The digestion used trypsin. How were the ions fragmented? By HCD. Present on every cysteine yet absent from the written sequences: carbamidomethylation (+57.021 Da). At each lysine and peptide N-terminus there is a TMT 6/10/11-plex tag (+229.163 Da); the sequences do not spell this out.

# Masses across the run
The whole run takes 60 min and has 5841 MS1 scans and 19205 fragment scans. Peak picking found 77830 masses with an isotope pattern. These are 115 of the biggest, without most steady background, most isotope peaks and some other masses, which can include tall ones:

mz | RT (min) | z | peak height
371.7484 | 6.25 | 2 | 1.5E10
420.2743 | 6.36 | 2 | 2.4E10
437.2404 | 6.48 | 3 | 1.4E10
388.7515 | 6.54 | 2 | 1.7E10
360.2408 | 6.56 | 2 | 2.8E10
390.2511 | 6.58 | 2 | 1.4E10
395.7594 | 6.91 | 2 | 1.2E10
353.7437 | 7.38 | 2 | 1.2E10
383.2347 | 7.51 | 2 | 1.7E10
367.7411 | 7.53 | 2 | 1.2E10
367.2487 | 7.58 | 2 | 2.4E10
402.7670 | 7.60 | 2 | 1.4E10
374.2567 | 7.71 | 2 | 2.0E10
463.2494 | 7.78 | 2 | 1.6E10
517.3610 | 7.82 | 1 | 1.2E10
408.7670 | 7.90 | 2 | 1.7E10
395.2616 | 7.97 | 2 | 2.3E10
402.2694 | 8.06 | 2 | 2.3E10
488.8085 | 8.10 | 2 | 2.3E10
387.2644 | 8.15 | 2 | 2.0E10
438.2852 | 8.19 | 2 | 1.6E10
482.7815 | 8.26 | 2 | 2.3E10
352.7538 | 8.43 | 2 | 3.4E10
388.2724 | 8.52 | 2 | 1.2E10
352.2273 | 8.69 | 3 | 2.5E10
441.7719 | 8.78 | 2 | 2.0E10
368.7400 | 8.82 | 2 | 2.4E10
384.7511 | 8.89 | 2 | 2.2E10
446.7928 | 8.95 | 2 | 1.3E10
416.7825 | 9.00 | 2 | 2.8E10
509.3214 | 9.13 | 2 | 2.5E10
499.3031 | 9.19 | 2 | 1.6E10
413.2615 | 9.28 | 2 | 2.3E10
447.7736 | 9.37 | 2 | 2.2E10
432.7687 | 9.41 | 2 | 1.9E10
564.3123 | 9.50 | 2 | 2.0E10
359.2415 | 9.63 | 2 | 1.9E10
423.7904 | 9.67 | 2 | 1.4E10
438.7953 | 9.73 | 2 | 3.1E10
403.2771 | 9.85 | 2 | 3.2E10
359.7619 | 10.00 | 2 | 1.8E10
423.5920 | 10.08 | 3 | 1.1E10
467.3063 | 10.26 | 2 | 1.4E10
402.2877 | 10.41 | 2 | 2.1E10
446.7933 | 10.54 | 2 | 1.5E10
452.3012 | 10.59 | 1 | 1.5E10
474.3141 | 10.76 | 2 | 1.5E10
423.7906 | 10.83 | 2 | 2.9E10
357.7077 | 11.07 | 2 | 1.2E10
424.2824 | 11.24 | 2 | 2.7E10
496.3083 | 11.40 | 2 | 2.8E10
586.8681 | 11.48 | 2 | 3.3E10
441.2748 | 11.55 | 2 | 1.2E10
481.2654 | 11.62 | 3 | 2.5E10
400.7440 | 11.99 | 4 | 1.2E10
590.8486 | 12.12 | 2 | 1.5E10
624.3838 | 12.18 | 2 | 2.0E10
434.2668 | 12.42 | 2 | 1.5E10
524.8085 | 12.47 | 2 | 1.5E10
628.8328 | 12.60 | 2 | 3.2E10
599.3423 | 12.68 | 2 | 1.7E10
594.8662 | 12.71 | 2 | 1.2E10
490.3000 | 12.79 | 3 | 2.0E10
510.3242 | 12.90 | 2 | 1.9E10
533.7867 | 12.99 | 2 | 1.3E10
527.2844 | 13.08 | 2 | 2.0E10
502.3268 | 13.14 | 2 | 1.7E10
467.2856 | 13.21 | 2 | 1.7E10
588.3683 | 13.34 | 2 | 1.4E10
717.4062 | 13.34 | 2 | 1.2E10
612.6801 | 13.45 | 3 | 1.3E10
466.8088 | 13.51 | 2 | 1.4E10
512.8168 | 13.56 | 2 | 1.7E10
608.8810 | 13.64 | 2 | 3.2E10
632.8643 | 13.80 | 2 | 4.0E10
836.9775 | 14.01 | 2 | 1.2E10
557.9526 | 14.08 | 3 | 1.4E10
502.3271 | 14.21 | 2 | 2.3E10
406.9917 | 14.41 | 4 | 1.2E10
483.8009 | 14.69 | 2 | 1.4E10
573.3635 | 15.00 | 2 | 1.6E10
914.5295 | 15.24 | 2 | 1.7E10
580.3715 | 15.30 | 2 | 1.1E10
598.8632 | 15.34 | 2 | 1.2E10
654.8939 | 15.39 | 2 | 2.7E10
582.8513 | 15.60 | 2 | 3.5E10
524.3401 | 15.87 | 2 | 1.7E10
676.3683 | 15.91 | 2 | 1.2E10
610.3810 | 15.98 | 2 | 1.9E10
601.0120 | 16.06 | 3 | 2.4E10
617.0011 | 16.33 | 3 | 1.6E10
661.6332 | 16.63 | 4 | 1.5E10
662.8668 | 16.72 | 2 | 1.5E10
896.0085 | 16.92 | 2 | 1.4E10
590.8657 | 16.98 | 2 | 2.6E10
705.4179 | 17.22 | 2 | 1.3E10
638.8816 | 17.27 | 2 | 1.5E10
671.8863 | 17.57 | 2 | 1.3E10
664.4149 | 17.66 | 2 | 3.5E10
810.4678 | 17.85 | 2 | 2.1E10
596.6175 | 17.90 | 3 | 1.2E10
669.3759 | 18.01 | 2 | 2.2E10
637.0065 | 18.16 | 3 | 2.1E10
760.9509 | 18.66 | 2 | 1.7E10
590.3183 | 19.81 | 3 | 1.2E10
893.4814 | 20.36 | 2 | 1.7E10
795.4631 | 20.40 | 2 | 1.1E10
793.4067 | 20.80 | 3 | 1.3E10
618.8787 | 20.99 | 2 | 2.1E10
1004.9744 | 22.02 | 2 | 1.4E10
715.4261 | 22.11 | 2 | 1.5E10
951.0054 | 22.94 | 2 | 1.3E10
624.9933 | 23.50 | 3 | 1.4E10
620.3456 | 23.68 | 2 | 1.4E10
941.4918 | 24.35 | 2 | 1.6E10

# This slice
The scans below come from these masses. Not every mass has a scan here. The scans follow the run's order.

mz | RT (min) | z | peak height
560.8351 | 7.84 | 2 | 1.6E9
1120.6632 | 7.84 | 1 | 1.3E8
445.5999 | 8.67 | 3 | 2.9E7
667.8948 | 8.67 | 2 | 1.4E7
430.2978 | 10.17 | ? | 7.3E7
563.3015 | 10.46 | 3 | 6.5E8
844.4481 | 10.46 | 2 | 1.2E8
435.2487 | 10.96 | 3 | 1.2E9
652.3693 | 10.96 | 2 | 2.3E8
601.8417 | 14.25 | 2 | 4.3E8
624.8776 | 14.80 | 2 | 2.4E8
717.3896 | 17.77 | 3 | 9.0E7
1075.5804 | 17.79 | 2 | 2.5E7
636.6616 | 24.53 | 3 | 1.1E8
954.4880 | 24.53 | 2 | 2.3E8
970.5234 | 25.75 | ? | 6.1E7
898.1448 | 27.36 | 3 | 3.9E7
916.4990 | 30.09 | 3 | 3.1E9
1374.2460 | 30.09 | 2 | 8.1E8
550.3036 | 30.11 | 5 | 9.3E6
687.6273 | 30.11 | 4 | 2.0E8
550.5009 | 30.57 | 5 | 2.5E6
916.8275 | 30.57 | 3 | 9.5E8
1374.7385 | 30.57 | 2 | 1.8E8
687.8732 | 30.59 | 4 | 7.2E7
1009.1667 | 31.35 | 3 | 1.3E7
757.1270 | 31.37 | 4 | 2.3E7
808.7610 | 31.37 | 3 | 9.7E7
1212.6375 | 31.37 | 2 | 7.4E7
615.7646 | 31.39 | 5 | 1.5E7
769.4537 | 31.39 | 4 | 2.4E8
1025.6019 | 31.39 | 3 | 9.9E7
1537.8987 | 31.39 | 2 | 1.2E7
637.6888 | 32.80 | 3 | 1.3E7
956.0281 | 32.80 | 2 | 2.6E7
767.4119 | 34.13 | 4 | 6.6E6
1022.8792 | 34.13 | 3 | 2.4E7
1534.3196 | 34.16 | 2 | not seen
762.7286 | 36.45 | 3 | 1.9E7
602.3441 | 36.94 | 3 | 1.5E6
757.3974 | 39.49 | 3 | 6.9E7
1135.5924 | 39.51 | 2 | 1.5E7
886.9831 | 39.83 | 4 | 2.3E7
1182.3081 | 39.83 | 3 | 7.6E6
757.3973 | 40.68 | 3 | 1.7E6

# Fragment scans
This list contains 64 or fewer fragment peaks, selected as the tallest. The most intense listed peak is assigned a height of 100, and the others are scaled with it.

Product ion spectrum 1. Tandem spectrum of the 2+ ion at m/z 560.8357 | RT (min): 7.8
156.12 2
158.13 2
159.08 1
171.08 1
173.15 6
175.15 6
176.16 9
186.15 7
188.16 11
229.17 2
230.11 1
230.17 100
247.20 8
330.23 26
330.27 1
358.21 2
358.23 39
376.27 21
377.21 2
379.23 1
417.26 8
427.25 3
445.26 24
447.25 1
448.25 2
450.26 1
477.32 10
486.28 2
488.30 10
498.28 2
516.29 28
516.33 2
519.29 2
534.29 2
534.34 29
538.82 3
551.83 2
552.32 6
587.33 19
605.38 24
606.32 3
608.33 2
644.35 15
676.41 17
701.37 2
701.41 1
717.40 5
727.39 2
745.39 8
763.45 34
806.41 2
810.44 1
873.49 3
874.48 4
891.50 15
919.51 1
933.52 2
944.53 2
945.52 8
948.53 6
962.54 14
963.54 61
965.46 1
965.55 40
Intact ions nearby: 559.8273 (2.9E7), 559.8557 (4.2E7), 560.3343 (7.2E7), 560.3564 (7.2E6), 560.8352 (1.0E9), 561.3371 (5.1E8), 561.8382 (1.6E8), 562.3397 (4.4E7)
Potential peptides: {"QSAAGTK": 0.99}
Fragment matches:
int SA	159.08
int SAA	230.11
intact tag	230.17
a1+	330.23
b1+	358.23
y1+	376.27
a2+	417.26
b2-H2O+	427.25
b2+	445.26
y2+	477.32
a3+	488.30
b3-H2O+	498.28
b3+	516.29
y3-H2O+	516.33
y3+	534.34
p-H2O++	551.83
p-NH3++	552.32
b4+	587.33
y4+	605.38
b5+	644.35
y5+	676.41
b6-H2O+	727.39
y6+	763.45

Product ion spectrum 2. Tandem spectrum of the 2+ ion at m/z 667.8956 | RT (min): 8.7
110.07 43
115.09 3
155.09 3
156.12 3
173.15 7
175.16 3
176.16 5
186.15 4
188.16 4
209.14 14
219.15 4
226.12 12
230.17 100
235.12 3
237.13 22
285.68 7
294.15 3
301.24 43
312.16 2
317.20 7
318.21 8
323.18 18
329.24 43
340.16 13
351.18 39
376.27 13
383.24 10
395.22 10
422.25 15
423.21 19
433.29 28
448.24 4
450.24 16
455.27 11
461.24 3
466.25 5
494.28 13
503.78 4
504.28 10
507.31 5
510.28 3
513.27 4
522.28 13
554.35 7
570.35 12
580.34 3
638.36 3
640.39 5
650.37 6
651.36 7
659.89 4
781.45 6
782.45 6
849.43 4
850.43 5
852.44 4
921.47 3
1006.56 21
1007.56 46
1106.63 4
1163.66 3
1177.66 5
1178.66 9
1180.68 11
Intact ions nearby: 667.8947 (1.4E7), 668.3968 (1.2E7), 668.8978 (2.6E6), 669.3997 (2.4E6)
Potential peptides: {"VPQNPHGK": 0.95}
Fragment matches:
Imm-H	110.07
intact tag	230.17
a1+	301.24
b1+	329.24
int PQN	340.16
y1+	376.27
y2+	433.29
y7++	503.78
b3+	554.35
y3+	570.35
b4-H2O+	650.37
b4-NH3+	651.36
y5+	781.45
y7+	1006.56

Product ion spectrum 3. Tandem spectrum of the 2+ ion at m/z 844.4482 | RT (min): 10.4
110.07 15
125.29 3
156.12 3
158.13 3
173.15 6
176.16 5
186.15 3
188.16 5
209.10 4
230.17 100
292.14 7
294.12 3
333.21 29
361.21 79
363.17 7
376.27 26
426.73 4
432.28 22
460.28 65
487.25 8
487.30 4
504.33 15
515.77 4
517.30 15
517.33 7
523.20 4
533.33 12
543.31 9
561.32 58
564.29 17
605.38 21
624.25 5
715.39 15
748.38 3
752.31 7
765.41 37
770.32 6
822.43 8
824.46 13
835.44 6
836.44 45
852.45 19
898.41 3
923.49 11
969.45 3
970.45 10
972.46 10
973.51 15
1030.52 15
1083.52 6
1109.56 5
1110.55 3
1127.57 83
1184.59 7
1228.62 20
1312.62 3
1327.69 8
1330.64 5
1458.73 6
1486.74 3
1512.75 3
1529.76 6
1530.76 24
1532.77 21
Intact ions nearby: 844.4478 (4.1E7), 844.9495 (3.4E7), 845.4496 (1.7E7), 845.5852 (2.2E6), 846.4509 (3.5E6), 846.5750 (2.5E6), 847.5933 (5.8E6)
Potential peptides: {"MVTPGHACTQK": 0.99}
Fragment matches:
Imm-H	110.07
int HA	209.10
intact tag	230.17
int PGH	292.14
a1+	333.21
b1+	361.21
int PGHA	363.17
y1+	376.27
b6++	426.73
a2+	432.28
b2+	460.28
y6++	487.25
y2-NH3+	487.30
y2+	504.33
y7++	515.77
int PGHAC	523.20
a3+	533.33
b3-H2O+	543.31
b3+	561.32
y8++	564.29
y3+	605.38
int PGHACT	624.25
b5+	715.39
y4-NH3+	748.38
y4+	765.41
a6+	824.46
p-H2O++	835.44
y5+	836.44
b6+	852.45
b7+	923.49
y6+	973.51
y7+	1030.52
b8+	1083.52
y8-H2O+	1109.56
y8-NH3+	1110.55
y8+	1127.57
y9+	1228.62
b10+	1312.62
y10+	1327.69

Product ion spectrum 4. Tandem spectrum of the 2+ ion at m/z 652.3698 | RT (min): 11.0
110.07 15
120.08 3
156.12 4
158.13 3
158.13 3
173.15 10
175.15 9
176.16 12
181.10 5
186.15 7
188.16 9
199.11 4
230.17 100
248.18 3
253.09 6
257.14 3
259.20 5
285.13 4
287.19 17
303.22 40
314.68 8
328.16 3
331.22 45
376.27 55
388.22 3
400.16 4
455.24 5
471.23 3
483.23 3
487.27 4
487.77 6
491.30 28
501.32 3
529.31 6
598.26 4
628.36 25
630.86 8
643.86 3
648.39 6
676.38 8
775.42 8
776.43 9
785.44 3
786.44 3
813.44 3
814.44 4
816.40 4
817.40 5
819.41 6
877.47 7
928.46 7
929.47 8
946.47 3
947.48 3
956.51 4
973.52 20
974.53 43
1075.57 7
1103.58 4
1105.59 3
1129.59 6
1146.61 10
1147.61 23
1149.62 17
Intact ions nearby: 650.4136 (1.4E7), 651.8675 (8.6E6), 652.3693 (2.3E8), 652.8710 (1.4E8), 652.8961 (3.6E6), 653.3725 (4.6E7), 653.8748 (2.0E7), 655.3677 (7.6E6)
Potential peptides: {"TPTFHDK": 0.99}
Fragment matches:
Imm-H	110.07
Imm-F	120.08
intact tag	230.17
a1+	303.22
b1+	331.22
y1+	376.27
y4++	388.22
int FHD	400.16
int PTFH	483.23
y6++	487.27
y2+	491.30
a3+	501.32
b3+	529.31
int PTFHD	598.26
y3+	628.36
a4+	648.39
b4+	676.38
y4+	775.42
a5+	785.44
b5+	813.44
b6+	928.46
b6+ iso1	929.47
y6+	973.52

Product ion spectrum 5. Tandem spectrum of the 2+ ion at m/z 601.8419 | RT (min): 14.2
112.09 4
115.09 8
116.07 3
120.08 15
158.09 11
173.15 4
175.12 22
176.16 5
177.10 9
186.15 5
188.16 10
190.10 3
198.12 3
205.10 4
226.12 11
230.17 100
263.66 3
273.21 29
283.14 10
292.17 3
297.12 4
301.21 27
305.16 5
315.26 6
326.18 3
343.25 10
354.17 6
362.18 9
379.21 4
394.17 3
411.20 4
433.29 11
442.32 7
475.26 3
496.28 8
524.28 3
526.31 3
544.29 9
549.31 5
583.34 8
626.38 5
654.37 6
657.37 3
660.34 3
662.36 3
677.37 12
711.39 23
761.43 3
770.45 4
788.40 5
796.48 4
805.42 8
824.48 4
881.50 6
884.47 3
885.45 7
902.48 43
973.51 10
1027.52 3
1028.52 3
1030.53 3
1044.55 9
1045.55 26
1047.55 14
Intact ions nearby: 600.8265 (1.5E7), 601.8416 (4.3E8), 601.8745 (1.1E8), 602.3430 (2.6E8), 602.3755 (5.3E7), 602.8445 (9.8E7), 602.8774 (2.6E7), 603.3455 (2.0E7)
Potential peptides: {"APQGAGLGFR": 0.99}
Fragment matches:
Imm-R-NH3	112.09
Imm-F	120.08
y1-NH3+	158.09
y1+	175.12
int GF-CO	177.10
int PQ-CO	198.12
int GF	205.10
int PQ	226.12
intact tag	230.17
a1+	273.21
int PQG	283.14
b1+	301.21
y2-NH3+	305.16
int PQGA	354.17
y3-NH3+	362.18
y3+	379.21
int PQGAG	411.20
y4-NH3+	475.26
int PQGAGL	524.28
b3+	526.31
y5+	549.31
b4+	583.34
a5+	626.38
b5+	654.37
y7-NH3+	660.34
y7+	677.37
b6+	711.39
y8-NH3+	788.40
a7+	796.48
y8+	805.42
b7+	824.48
b8+	881.50
y9-NH3+	885.45
y9+	902.48

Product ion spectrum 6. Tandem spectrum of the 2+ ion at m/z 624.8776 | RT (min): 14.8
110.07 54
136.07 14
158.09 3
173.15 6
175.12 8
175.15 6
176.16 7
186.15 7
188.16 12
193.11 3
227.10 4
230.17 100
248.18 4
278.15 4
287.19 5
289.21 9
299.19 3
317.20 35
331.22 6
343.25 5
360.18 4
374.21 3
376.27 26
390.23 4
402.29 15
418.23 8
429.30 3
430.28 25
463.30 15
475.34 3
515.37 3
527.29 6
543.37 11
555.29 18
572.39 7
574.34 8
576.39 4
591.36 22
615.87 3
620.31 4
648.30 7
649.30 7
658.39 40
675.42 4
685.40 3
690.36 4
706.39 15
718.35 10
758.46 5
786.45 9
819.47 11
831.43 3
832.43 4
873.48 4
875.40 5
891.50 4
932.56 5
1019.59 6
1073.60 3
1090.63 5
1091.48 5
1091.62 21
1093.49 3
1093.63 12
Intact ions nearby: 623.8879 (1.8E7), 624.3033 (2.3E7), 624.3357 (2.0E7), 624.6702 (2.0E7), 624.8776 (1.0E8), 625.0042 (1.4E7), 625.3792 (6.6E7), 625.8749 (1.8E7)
Potential peptides: {"SILDQSK": 0.99}
Fragment matches:
intact tag	230.17
a1+	289.21
b1+	317.20
y1+	376.27
a2+	402.29
b2+	430.28
y2+	463.30
a3+	515.37
b3+	543.37
y3-NH3+	574.34
y3+	591.36
p-H2O++	615.87
b4+	658.39
y4+	706.39
a5+	758.46
b5+	786.45
y5+	819.47
b6+	873.48
y6+	932.56

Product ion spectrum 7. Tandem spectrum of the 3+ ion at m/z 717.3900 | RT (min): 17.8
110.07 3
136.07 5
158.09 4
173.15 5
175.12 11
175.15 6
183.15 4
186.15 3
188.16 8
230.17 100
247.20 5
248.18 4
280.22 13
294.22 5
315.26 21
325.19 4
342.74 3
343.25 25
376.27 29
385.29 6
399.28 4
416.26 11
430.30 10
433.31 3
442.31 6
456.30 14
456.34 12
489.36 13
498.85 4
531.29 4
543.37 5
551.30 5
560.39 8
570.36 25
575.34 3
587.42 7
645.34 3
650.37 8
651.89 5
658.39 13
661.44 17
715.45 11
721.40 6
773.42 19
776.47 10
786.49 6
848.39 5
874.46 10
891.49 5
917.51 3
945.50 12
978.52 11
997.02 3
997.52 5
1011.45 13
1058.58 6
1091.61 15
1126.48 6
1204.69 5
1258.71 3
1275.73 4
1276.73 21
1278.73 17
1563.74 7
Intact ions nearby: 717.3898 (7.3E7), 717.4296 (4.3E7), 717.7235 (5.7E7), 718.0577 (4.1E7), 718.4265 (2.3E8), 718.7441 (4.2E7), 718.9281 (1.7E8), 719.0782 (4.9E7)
Potential peptides: {"KPLNIDYMGEDQLR": 0.99}
Fragment matches:
Imm-Y	136.07
y1-NH3+	158.09
y1+	175.12
intact tag	230.17
b1++	294.22
int PLN	325.19
b2++	342.74
b3++	399.28
y3+	416.26
b4++	456.30
y4+	531.29
b6++	570.36
b1+	587.42
b7++	651.89
y7+	848.39
y8+	1011.45
y9+	1126.48
y13+	1563.74

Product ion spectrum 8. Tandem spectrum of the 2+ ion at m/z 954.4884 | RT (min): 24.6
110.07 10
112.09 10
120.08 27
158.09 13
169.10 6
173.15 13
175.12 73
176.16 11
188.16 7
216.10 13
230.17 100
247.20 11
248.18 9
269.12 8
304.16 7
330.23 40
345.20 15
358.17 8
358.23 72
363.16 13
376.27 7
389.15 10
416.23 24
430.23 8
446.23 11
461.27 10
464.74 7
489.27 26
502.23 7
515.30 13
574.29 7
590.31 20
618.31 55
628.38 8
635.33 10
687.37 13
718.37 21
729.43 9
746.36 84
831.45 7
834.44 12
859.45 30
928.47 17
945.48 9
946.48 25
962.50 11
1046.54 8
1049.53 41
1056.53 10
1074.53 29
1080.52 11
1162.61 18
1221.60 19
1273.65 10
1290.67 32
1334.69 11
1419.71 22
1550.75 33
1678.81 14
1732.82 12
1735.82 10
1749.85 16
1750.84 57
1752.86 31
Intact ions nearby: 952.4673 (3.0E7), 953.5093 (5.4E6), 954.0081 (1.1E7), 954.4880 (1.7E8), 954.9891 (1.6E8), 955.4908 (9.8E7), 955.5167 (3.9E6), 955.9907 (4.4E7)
Potential peptides: {"QMEQISQFLQAAER": 0.99}
Fragment matches:
Imm-R-NH3	112.09
Imm-F	120.08
y1-NH3+	158.09
y1+	175.12
int SQ	216.10
intact tag	230.17
y2+	304.16
a1+	330.23
y3-NH3+	358.17
b1+	358.23
int SQF	363.16
int MEQ	389.15
y4+	446.23
a2+	461.27
b2+	489.27
int MEQI	502.23
y5+	574.29
a3+	590.31
b3+	618.31
y6+	687.37
a4+	718.37
b4+	746.36
a5+	831.45
y7+	834.44
b5+	859.45
b6-H2O+	928.47
p-H2O++	945.48
b6+	946.48
y8+	962.50
a7+	1046.54
y9+	1049.53
b7-H2O+	1056.53
b7+	1074.53
y10+	1162.61
b8+	1221.60
y11-NH3+	1273.65
y11+	1290.67
b9+	1334.69
y12+	1419.71
y13+	1550.75

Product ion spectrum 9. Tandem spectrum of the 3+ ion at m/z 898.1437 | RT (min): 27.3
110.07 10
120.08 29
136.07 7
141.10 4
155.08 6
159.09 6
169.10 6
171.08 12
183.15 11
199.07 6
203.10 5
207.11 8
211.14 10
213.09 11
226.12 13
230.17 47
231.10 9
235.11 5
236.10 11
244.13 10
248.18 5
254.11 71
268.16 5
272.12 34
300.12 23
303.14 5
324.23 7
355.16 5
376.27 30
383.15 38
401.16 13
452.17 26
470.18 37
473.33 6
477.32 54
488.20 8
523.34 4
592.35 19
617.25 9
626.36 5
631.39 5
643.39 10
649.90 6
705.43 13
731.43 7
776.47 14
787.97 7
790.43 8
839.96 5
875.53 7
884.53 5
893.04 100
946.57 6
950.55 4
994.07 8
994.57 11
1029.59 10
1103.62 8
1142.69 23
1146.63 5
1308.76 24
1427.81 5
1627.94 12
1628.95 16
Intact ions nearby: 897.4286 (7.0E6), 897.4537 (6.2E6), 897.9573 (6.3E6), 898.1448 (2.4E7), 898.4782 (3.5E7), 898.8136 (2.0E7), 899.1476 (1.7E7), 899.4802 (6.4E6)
Potential peptides: not identified

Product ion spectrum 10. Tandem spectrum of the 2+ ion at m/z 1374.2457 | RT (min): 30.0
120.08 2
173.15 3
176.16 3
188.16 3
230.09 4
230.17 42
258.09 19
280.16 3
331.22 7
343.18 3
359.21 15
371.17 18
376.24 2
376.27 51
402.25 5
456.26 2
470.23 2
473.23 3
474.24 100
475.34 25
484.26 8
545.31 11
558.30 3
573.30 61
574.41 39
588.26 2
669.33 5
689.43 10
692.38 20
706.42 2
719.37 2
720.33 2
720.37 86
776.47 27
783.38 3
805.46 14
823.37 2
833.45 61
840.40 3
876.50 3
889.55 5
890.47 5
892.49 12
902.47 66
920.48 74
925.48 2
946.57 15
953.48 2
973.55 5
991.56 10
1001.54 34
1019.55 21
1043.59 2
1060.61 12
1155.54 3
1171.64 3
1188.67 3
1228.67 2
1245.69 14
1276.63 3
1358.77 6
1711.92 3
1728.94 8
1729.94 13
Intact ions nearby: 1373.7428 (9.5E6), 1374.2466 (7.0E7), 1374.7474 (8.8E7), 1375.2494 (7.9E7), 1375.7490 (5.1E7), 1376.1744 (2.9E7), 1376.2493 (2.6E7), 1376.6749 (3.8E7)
Potential peptides: {"EDVFLSVPCILGQNGISDVVK": 0.99}
Fragment matches:
Imm-F	120.08
int PC-CO	230.09
intact tag	230.17
int PC	258.09
a1+	331.22
b1+	359.21
int PCI	371.17
y1+	376.27
b2+	474.24
y2+	475.34
int PCIL	484.26
a3+	545.31
b3+	573.30
y3+	574.41
int PCILGQ	669.33
y4+	689.43
a4+	692.38
b4+	720.37
y5+	776.47
a5+	805.46
b5+	833.45
y6+	889.55
a6+	892.49
b6-H2O+	902.47
b6+	920.48
y7+	946.57
a7+	991.56
b7-H2O+	1001.54
b7+	1019.55
y8-NH3+	1043.59
y8+	1060.61
y9-NH3+	1171.64
y9+	1188.67
y10-NH3+	1228.67
y10+	1245.69
b9+	1276.63
y11+	1358.77
y14-NH3+	1711.92
y14+	1728.94
y14+ iso1	1729.94

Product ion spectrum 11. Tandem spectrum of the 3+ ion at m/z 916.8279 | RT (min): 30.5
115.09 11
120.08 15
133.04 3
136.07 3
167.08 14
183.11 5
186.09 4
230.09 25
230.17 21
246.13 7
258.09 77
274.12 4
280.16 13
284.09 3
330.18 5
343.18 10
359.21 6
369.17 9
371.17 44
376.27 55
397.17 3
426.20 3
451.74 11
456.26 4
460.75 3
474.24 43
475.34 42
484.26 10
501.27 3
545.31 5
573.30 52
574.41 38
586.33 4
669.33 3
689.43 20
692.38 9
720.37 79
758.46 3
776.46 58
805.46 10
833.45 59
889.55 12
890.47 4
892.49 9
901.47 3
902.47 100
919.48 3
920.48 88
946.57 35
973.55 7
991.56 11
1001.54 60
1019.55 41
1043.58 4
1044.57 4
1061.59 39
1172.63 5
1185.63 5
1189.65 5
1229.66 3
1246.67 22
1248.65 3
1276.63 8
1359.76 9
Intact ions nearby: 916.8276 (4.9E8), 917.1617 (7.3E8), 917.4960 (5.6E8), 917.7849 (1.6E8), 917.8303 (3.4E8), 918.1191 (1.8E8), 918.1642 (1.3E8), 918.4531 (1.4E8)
Relative to scan 10, this peptide measures about 0.99 Da heavier. The peaks in common include that scan's b9+, y1+, y2+, y3+, y4+, y5+, y6+ and y7+. Shifted by that mass: that scan's y8+ to 1061.59, y9+ to 1189.65, y10+ to 1246.67, y11+ to 1359.76.
Potential peptides: {"EDVFLSVPCILGQN[+0.9840]GISDVVK": 0.99}
Fragment matches:
Imm-F	120.08
Imm-C(cam)	133.04
int GQ	186.09
int PC-CO	230.09
intact tag	230.17
int CI-CO	246.13
int PC	258.09
int CI	274.12
b1+	359.21
int PCI	371.17
y1+	376.27
b2+	474.24
y2+	475.34
int PCIL	484.26
a3+	545.31
b3+	573.30
y3+	574.41
y9-H2O++	586.33
int PCILGQ	669.33
y4+	689.43
a4+	692.38
b4+	720.37
y5-H2O+	758.46
y5+	776.46
a5+	805.46
b5+	833.45
y6+	889.55
a6+	892.49
b6-H2O+	902.47
b6+	920.48
y7+	946.57
a7+	991.56
b7-H2O+	1001.54
b7+	1019.55
y8-H2O+	1043.58
y8-NH3+	1044.57
y8+	1061.59
y9-NH3+	1172.63
y9+	1189.65
y10-NH3+	1229.66
y10+	1246.67
a9+	1248.65
b9+	1276.63
y11+	1359.76

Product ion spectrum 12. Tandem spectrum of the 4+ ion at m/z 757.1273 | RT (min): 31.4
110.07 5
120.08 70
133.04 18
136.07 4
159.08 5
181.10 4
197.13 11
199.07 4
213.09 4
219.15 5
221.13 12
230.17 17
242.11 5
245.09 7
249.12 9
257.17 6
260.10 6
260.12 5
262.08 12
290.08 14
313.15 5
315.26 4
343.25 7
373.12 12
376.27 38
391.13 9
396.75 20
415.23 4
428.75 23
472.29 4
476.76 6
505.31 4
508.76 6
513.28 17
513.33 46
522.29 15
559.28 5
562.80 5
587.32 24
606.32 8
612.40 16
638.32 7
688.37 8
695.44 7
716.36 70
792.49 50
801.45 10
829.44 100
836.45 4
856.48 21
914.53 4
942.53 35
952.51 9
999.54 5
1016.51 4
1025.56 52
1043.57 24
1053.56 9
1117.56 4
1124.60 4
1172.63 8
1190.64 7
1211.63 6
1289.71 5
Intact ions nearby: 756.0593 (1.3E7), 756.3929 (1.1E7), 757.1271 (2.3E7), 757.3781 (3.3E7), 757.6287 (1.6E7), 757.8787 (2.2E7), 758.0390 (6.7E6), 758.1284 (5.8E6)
Potential peptides: {"IEDELITFVCETASATCPM[+15.9949]VHK": 0.99}
Fragment matches:
Imm-H	110.07
Imm-F	120.08
Imm-C(cam)	133.04
int AS	159.08
int TF-CO	221.13
intact tag	230.17
int TAS-H2O	242.11
int PM[+15.9949]	245.09
int TF	249.12
y2++	257.17
int VC	260.10
int TAS	260.12
int TC	262.08
int CE	290.08
a1+	315.26
b1+	343.25
int CET-H2O	373.12
y1+	376.27
int CET	391.13
y5-CH4SO++	396.75
y5++	428.75
b2+	472.29
y6-CH4SO++	476.76
y6++	508.76
y2+	513.33
y7++	559.28
b3+	587.32
y9-CH4SO++	606.32
y3+	612.40
y9++	638.32
a4+	688.37
y4-CH4SO+	695.44
b4+	716.36
y5-CH4SO+	792.49
a5+	801.45
b5+	829.44
y5+	856.48
a6+	914.53
b6+	942.53
y6-CH4SO+	952.51
y6+	1016.51
b7-H2O+	1025.56
b7+	1043.57
y7-CH4SO+	1053.56
y7+	1117.56
y8-CH4SO+	1124.60
b8-H2O+	1172.63
b8+	1190.64
y9-CH4SO+	1211.63
b9+	1289.71

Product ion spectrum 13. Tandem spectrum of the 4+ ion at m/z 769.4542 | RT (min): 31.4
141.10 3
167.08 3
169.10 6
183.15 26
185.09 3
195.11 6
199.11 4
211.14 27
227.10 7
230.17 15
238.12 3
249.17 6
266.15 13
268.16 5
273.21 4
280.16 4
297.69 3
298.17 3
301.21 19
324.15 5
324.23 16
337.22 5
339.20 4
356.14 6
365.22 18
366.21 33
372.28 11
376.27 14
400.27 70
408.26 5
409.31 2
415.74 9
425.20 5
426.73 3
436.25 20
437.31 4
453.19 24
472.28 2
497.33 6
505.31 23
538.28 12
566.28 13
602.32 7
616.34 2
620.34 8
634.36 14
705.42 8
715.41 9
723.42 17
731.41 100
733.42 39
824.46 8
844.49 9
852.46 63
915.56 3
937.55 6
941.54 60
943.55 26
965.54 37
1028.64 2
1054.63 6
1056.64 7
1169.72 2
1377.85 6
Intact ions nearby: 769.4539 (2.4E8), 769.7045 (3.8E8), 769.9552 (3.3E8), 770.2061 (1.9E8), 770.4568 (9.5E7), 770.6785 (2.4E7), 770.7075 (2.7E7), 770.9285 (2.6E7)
Potential peptides: {"AVPPEEIPPAVAPSIPLLLPLPEEK": 0.99}
Fragment matches:
int PA-CO	141.10
int PS-H2O	167.08
int PA	169.10
int IP-CO	183.15
int PS	185.09
int PP	195.11
int PE-CO	199.11
int IP	211.14
int PE	227.10
intact tag	230.17
int PPA	266.15
int PAV	268.16
a1+	273.21
int PSI-H2O	280.16
int PSI	298.17
b1+	301.21
int PPE	324.15
int IPL	324.23
int PAVA	339.20
int PEE	356.14
int PPAV	365.22
y4++	366.21
a2+	372.28
y1+	376.27
b2+	400.27
int PPAVA	436.25
int IPLL	437.31
int PPEE	453.19
b3+	497.33
y2+	505.31
int PPEEI	566.28
y3-H2O+	616.34
y3+	634.36
b5+	723.42
y4+	731.41
a6+	824.46
y5+	844.49
b6+	852.46
a7+	937.55
y6+	941.54
b7+	965.54
y7+	1054.63
y10+	1377.85

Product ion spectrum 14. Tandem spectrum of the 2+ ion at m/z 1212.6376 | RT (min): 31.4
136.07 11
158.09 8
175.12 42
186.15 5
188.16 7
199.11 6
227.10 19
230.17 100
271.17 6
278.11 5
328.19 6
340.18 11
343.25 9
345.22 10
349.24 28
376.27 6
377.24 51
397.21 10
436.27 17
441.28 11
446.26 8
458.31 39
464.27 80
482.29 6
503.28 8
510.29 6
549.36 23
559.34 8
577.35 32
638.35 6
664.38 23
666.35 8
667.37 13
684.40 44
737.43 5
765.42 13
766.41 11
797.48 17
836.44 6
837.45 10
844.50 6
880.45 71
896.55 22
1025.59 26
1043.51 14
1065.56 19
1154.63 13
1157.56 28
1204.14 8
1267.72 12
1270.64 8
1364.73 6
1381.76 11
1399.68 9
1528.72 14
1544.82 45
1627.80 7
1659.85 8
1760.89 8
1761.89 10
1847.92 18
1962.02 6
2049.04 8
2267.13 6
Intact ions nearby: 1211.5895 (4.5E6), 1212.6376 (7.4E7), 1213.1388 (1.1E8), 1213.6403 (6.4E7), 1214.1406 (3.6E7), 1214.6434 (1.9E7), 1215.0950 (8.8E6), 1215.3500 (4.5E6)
Potential peptides: {"FSISTDYNLEEVLPELGIR": 0.99}
Fragment matches:
Imm-Y	136.07
y1-NH3+	158.09
y1+	175.12
int PE-CO	199.11
int PE	227.10
intact tag	230.17
y2-NH3+	271.17
int YN	278.11
y3-NH3+	328.19
int LPE	340.18
y3+	345.22
a1+	349.24
b1+	377.24
int PELG	397.21
a2+	436.27
y4-NH3+	441.28
b2-H2O+	446.26
y4+	458.31
b2+	464.27
int PELGI	510.29
a3+	549.36
b3-H2O+	559.34
b3+	577.35
b4+	664.38
y6-NH3+	667.37
y6+	684.40
a5+	737.43
b5+	765.42
y7+	797.48
b6+	880.45
y8+	896.55
y9+	1025.59
b7+	1043.51
y10+	1154.63
b8+	1157.56
y11+	1267.72
b9+	1270.64
y12-NH3+	1364.73
y12+	1381.76
b10+	1399.68
b11+	1528.72
y13+	1544.82
b12+	1627.80
y14+	1659.85
y15+	1760.89
y15+ iso1	1761.89
y16+	1847.92

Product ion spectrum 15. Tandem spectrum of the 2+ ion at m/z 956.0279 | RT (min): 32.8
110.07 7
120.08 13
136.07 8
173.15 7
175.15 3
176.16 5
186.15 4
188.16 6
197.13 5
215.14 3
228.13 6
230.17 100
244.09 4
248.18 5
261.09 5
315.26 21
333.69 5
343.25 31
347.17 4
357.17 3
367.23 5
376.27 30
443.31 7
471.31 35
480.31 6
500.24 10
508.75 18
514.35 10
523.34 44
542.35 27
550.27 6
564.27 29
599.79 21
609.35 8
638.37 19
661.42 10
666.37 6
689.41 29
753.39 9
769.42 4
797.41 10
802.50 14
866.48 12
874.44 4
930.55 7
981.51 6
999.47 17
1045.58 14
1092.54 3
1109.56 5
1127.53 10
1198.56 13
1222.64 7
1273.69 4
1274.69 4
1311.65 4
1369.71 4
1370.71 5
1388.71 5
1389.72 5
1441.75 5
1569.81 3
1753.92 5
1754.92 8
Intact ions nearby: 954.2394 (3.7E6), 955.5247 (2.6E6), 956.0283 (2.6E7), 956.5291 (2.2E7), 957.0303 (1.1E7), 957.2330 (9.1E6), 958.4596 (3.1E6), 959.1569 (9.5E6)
Potential peptides: {"LQAFLQDLDDFK": 0.99}
Fragment matches:
Imm-F	120.08
intact tag	230.17
int QD	244.09
a1+	315.26
b1+	343.25
int QAF	347.17
int LQD	357.17
y1+	376.27
a2+	443.31
b2+	471.31
a3+	514.35
y2+	523.34
b3+	542.35
y3+	638.37
a4+	661.42
b4+	689.41
y4+	753.39
b5+	802.50
y5+	866.48
b6+	930.55
y6+	981.51
b7+	1045.58
y7-NH3+	1092.54
y7+	1109.56
y8+	1222.64
b9+	1273.69
b9+ iso1	1274.69
y9+	1369.71
b10-H2O+	1370.71
b10+	1388.71
b10+ iso1	1389.72

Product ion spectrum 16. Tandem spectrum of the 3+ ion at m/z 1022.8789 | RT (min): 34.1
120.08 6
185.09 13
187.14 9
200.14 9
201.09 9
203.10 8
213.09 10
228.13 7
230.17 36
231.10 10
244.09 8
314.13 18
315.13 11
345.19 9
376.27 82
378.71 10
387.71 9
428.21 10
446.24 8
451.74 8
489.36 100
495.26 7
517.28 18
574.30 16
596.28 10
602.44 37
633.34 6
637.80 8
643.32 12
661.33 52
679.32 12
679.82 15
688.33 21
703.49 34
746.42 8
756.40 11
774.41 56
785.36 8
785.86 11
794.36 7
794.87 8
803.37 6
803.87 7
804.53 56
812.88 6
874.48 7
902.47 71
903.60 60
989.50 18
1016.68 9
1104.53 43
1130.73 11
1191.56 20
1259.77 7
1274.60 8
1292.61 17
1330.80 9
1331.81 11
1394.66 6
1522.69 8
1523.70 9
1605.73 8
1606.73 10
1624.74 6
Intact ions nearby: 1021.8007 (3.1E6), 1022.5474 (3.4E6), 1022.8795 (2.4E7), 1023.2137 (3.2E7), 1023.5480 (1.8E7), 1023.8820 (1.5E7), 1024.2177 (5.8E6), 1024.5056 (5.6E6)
Potential peptides: {"DTAGSLQSDSTTETIAENIVTTILK": 0.99}
Fragment matches:
int TT-H2O	185.09
int NI-CO	200.14
int AE	201.09
int TT	203.10
int TE-H2O	213.09
int NI	228.13
intact tag	230.17
int TE	231.10
int EN	244.09
int AEN	315.13
b1+	345.19
y1+	376.27
int IAEN	428.21
b2+	446.24
y2+	489.36
b3+	517.28
b4+	574.30
y3+	602.44
a5+	633.34
b5-H2O+	643.32
b5+	661.33
y4+	703.49
a6+	746.42
b6-H2O+	756.40
b6+	774.41
y5+	804.53
a7+	874.48
b7+	902.47
y6+	903.60
b8+	989.50
y7+	1016.68
b9+	1104.53
y8+	1130.73
b10+	1191.56
y9+	1259.77
b11-H2O+	1274.60
b11+	1292.61
y10+	1330.80
y10+ iso1	1331.81
b13+	1522.69
b13+ iso1	1523.70
b14-H2O+	1605.73
b14-H2O+ iso1	1606.73

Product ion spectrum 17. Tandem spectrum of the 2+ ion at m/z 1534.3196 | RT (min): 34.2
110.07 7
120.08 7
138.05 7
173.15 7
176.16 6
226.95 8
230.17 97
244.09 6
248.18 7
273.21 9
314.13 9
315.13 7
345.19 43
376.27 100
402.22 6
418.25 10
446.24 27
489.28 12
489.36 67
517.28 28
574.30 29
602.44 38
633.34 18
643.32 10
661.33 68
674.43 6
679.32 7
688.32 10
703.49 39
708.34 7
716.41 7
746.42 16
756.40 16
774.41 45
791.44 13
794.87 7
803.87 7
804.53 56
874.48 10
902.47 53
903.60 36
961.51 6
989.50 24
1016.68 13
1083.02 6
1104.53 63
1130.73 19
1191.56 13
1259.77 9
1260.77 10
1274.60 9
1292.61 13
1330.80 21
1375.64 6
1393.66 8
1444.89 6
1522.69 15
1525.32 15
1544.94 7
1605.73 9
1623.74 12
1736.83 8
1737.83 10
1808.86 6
Potential peptides: {"DTAGSLQSDSTTETIAENIVTTILK as its M+1 isotope": 0.99}
Fragment matches:
intact tag	230.17
int EN	244.09
int AEN	315.13
b1+	345.19
y1+	376.27
a2+	418.25
b2+	446.24
a3+	489.28
y2+	489.36
b3+	517.28
b4+	574.30
y3+	602.44
a5+	633.34
b5-H2O+	643.32
b5+	661.33
y4+	703.49
a6+	746.42
b6-H2O+	756.40
b6+	774.41
y5+	804.53
a7+	874.48
b7+	902.47
y6+	903.60
a8+	961.51
b8+	989.50
y7+	1016.68
b9+	1104.53
y8+	1130.73
b10+	1191.56
y9+	1259.77
y9+ iso1	1260.77
b11-H2O+	1274.60
b11+	1292.61
y10+	1330.80
b12-H2O+	1375.64
b12+	1393.66
b13+	1522.69
y12+	1544.94
b14-H2O+	1605.73
b14+	1623.74
b15+	1736.83
b15+ iso1	1737.83

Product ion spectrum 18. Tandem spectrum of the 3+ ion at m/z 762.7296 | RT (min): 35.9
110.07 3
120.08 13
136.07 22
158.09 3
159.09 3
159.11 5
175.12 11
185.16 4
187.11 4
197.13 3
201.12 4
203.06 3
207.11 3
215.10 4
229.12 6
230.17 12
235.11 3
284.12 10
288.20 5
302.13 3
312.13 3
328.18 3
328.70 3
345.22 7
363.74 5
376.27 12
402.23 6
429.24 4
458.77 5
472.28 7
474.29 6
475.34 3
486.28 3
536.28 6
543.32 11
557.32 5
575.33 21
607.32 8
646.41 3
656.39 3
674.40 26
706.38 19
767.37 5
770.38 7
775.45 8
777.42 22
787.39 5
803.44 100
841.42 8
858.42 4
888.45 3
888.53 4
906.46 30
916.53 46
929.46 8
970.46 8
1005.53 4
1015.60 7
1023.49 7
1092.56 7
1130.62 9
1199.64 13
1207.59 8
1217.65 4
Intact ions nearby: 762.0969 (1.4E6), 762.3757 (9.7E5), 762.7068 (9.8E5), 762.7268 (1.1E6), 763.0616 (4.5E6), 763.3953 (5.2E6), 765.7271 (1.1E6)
Potential peptides: {"PFTVEIVDSVEAYATM[+15.9949]LR": 0.99}
Fragment matches:
Imm-F	120.08
Imm-Y	136.07
y1-NH3+	158.09
int SV-CO	159.11
y1+	175.12
int SV	187.11
int TV	201.12
int DS	203.06
int AY-CO	207.11
int VD	215.10
int VE	229.12
intact tag	230.17
int AY	235.11
int VDS-H2O	284.12
y2+	288.20
int VDS	302.13
int IVD	328.18
y4-CH4SO+	472.28
b2+	474.29
y4+	536.28
y5-CH4SO+	543.32
b3-H2O+	557.32
b3+	575.33
y5+	607.32
a4+	646.41
b4-H2O+	656.39
b4+	674.40
y6-CH4SO+	706.38
y6+	770.38
a5+	775.45
y7-CH4SO+	777.42
b5+	803.44
y7+	841.42
a6+	888.53
y8-CH4SO+	906.46
b6+	916.53
y8+	970.46
y9-CH4SO+	1005.53
b7+	1015.60
y10-CH4SO+	1092.56
b8+	1130.62
b9-H2O+	1199.64
y11-CH4SO+	1207.59
b9+	1217.65

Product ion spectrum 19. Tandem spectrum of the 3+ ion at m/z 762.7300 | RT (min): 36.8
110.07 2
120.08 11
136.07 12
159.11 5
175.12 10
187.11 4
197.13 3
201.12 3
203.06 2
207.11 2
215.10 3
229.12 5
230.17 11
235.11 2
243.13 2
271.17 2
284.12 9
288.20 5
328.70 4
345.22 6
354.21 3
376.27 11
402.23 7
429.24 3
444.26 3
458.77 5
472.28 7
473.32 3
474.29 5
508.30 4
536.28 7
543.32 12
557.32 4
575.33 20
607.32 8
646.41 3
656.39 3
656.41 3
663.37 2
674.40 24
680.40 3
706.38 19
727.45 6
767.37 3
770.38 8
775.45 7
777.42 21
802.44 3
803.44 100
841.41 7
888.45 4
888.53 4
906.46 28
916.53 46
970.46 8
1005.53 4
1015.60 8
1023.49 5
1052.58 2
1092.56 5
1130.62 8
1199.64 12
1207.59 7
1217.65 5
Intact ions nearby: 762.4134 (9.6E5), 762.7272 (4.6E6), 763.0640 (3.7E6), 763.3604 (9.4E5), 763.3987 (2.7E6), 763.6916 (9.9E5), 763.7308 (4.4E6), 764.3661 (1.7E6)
Same precursor as scan 18. Shared peaks include scan 18's b9+, y1+, y2+, y4+, y5+, y6+, y7+ and y8+.
Potential peptides: {"PFTVEIVDSVEAYATM[+15.9949]LR": 0.99}
Fragment matches:
Imm-F	120.08
Imm-Y	136.07
int SV-CO	159.11
y1+	175.12
int SV	187.11
int TV	201.12
int DS	203.06
int AY-CO	207.11
int VD	215.10
int VE	229.12
intact tag	230.17
int AY	235.11
int EI	243.13
y2-NH3+	271.17
y2+	288.20
y4-CH4SO+	472.28
b2+	474.29
y4+	536.28
y5-CH4SO+	543.32
b3-H2O+	557.32
b3+	575.33
y5+	607.32
a4+	646.41
b4-H2O+	656.39
b4+	674.40
y6-CH4SO+	706.38
y6+	770.38
a5+	775.45
y7-CH4SO+	777.42
b5+	803.44
y7+	841.41
a6+	888.53
y8-CH4SO+	906.46
b6+	916.53
y8+	970.46
y9-CH4SO+	1005.53
b7+	1015.60
y10-CH4SO+	1092.56
b8+	1130.62
b9-H2O+	1199.64
y11-CH4SO+	1207.59
b9+	1217.65

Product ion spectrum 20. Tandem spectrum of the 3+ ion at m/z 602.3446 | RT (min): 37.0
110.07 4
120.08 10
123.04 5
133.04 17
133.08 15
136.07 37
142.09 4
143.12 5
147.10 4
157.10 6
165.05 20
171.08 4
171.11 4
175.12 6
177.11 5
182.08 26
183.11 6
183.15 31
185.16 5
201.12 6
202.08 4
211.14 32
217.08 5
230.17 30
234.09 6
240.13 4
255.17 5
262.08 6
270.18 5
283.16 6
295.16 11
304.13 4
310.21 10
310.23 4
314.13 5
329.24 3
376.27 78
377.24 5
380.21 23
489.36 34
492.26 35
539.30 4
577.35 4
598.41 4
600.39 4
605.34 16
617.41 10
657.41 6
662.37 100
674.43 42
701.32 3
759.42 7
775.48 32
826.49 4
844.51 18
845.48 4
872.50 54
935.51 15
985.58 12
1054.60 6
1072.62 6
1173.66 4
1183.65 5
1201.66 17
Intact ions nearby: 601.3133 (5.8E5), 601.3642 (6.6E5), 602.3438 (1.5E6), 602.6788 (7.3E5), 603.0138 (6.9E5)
Potential peptides: {"FDLGPLLSEPLVLY": 0.99}
Fragment matches:
Imm-F	120.08
Imm-Y	136.07
y1+	182.08
intact tag	230.17
y2+	295.16
int PLV	310.21
int SEP	314.13
b1+	377.24
b2+	492.26
a3+	577.35
b3+	605.34
b4+	662.37
b5+	759.42
a6+	844.51
b6+	872.50
b7+	985.58
b8-H2O+	1054.60
b8+	1072.62
a9+	1173.66
b9-H2O+	1183.65
b9+	1201.66

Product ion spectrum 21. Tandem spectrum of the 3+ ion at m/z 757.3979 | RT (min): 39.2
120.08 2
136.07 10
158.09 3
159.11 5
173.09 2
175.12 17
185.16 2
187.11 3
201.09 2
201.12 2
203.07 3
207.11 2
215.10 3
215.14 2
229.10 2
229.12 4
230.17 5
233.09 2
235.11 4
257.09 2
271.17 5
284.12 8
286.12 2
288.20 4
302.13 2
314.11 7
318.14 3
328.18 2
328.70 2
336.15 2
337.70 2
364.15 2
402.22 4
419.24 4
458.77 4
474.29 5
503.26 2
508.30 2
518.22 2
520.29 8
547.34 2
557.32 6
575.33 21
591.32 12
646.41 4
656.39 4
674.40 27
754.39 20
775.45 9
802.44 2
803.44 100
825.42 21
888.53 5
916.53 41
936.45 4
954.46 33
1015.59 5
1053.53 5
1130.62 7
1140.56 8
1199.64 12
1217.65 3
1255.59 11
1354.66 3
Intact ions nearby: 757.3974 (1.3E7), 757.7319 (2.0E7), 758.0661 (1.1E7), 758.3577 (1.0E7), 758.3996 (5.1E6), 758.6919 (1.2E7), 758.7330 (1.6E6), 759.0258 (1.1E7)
Against scan 18, this peptide measures about 16.00 Da lighter. Recurring here: that scan's b4+, b5+, b6+, b7+, b8+, b9+, y1+ and y2+. Shifted by that mass: scan 18's y4+ to 520.29, y5+ to 591.32, y6+ to 754.39, y7+ to 825.42, y8+ to 954.46.
Potential peptides: {"PFTVEIVDSVEAYATMLR": 0.99}
Fragment matches:
Imm-F	120.08
Imm-Y	136.07
y1-NH3+	158.09
int SV-CO	159.11
int AT	173.09
y1+	175.12
int SV	187.11
int EA	201.09
int TV	201.12
int DS	203.07
int AY-CO	207.11
int VD	215.10
int VE	229.12
intact tag	230.17
int TM	233.09
int AY	235.11
y2-NH3+	271.17
int VDS-H2O	284.12
y2+	288.20
int VDS	302.13
int YAT-H2O	318.14
int IVD	328.18
int YAT	336.15
int EAY	364.15
y3+	419.24
b2+	474.29
y4-NH3+	503.26
y4+	520.29
a3+	547.34
b3-H2O+	557.32
b3+	575.33
y5+	591.32
a4+	646.41
b4-H2O+	656.39
b4+	674.40
y6+	754.39
a5+	775.45
b5+	803.44
y7+	825.42
a6+	888.53
b6+	916.53
y8-H2O+	936.45
y8+	954.46
b7+	1015.59
y9+	1053.53
b8+	1130.62
y10+	1140.56
b9-H2O+	1199.64
b9+	1217.65
y11+	1255.59
y12+	1354.66

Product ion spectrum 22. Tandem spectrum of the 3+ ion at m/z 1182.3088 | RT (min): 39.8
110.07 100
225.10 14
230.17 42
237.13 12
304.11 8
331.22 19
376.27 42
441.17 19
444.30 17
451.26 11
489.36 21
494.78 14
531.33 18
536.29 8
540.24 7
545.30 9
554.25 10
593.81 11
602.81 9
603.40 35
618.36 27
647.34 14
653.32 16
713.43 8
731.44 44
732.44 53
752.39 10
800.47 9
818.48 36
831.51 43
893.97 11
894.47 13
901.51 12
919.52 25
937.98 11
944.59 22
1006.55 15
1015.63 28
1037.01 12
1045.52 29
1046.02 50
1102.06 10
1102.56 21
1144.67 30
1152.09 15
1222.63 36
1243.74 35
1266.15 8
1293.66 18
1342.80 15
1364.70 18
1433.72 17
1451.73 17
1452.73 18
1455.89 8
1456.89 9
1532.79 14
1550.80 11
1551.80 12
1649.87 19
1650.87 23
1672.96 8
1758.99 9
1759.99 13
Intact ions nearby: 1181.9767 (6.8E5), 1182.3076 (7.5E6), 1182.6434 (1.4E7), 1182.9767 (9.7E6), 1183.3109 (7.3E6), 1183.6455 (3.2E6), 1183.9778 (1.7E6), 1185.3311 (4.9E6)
Potential peptides: {"TLSSLSTSTDAASVVHSTDLVVEAIVENLK": 0.99}
Fragment matches:
Imm-H	110.07
int HS	225.10
intact tag	230.17
int VH	237.13
int STD	304.11
b1+	331.22
y1+	376.27
int HSTD	441.17
b2+	444.30
y2+	489.36
b3+	531.33
y3+	603.40
b4+	618.36
b5-H2O+	713.43
b5+	731.44
y4+	732.44
b6-H2O+	800.47
b6+	818.48
y5+	831.51
b16++	893.97
b16++ iso1	894.47
b7-H2O+	901.51
b7+	919.52
y6+	944.59
b8+	1006.55
y7+	1015.63
b19++	1045.52
b19++ iso1	1046.02
b20++	1102.06
b20++ iso1	1102.56
y8+	1144.67
b10+	1222.63
y9+	1243.74
b11+	1293.66
y10+	1342.80
b12+	1364.70
b13-H2O+	1433.72
b13+	1451.73
b13+ iso1	1452.73
y11+	1455.89
y11+ iso1	1456.89
b14-H2O+	1532.79
b14+	1550.80
b14+ iso1	1551.80
b15+	1649.87
b15+ iso1	1650.87
y14+	1758.99
y14+ iso1	1759.99

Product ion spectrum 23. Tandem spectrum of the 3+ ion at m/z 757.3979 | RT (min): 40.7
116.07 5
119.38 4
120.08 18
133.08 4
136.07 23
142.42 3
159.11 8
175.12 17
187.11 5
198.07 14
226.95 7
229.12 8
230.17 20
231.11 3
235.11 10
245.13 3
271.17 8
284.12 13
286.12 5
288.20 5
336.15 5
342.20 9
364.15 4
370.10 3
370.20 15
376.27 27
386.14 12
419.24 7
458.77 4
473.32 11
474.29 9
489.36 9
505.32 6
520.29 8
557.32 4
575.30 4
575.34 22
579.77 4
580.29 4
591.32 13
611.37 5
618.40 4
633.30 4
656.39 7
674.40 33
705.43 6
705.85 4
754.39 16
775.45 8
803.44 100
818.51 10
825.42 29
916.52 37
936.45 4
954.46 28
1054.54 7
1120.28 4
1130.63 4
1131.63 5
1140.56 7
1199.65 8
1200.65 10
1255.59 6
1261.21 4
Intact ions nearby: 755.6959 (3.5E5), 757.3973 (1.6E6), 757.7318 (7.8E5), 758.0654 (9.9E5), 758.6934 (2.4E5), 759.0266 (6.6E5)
Same precursor as scan 21, but 2 min later. The peaks in common include that scan's y3+, y4+, y5+, y6+, y7+, y8+, y10+ and y11+.
Potential peptides: {"PFTVEIVDSVEAYATMLR": 0.99}
Fragment matches:
Imm-F	120.08
Imm-Y	136.07
int SV-CO	159.11
y1+	175.12
int SV	187.11
int VE	229.12
intact tag	230.17
int AY	235.11
int ML	245.13
y2-NH3+	271.17
y2+	288.20
int YAT	336.15
int VEI	342.20
int EAY	364.15
y3+	419.24
b2+	474.29
y4+	520.29
b3-H2O+	557.32
b3+	575.34
y5+	591.32
b4-H2O+	656.39
b4+	674.40
y6+	754.39
a5+	775.45
b5+	803.44
y7+	825.42
b6+	916.52
y8-H2O+	936.45
y8+	954.46
b8+	1130.63
b8+ iso1	1131.63
y10+	1140.56
b9-H2O+	1199.65
b9-H2O+ iso1	1200.65
y11+	1255.59

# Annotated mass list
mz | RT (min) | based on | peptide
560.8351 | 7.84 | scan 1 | QSAAGTK
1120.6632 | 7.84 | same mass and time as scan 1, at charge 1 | QSAAGTK
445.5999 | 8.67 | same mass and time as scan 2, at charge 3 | VPQNPHGK
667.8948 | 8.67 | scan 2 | VPQNPHGK
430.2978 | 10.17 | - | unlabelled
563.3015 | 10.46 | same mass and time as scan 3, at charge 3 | MVTPGHACTQK
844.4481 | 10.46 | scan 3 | MVTPGHACTQK
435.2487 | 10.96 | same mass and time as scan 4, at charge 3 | TPTFHDK
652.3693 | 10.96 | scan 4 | TPTFHDK
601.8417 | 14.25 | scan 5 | APQGAGLGFR
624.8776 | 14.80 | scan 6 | SILDQSK
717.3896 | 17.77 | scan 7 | KPLNIDYMGEDQLR
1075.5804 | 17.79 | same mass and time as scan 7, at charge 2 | KPLNIDYMGEDQLR
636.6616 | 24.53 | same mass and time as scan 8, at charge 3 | QMEQISQFLQAAER
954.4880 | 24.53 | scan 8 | QMEQISQFLQAAER
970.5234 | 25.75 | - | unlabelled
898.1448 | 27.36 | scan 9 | unlabelled
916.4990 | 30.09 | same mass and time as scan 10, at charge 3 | EDVFLSVPCILGQNGISDVVK
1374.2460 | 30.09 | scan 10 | EDVFLSVPCILGQNGISDVVK
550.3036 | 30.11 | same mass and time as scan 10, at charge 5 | EDVFLSVPCILGQNGISDVVK
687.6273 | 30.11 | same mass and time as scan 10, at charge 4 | EDVFLSVPCILGQNGISDVVK
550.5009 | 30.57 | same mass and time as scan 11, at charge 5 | EDVFLSVPCILGQN[+0.9840]GISDVVK
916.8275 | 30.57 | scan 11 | EDVFLSVPCILGQN[+0.9840]GISDVVK
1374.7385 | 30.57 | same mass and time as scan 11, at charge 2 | EDVFLSVPCILGQN[+0.9840]GISDVVK
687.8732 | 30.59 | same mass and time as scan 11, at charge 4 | EDVFLSVPCILGQN[+0.9840]GISDVVK
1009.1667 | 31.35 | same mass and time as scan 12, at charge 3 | IEDELITFVCETASATCPM[+15.9949]VHK
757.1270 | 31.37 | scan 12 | IEDELITFVCETASATCPM[+15.9949]VHK
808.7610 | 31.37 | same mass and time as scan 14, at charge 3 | FSISTDYNLEEVLPELGIR
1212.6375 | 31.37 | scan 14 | FSISTDYNLEEVLPELGIR
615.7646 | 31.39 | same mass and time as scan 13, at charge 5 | AVPPEEIPPAVAPSIPLLLPLPEEK
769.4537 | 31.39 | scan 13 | AVPPEEIPPAVAPSIPLLLPLPEEK
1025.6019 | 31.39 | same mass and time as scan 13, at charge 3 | AVPPEEIPPAVAPSIPLLLPLPEEK
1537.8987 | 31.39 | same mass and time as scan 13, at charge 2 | AVPPEEIPPAVAPSIPLLLPLPEEK
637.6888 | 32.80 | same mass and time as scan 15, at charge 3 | LQAFLQDLDDFK
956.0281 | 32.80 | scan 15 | LQAFLQDLDDFK
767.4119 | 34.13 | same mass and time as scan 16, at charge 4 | DTAGSLQSDSTTETIAENIVTTILK
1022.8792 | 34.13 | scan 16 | DTAGSLQSDSTTETIAENIVTTILK
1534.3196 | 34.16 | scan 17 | DTAGSLQSDSTTETIAENIVTTILK as its M+1 isotope
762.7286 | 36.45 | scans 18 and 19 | PFTVEIVDSVEAYATM[+15.9949]LR
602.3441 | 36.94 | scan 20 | FDLGPLLSEPLVLY
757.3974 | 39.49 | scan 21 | PFTVEIVDSVEAYATMLR
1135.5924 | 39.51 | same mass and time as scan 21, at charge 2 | PFTVEIVDSVEAYATMLR
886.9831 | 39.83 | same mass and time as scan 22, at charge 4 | TLSSLSTSTDAASVVHSTDLVVEAIVENLK
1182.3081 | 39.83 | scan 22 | TLSSLSTSTDAASVVHSTDLVVEAIVENLK
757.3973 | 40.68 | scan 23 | PFTVEIVDSVEAYATMLR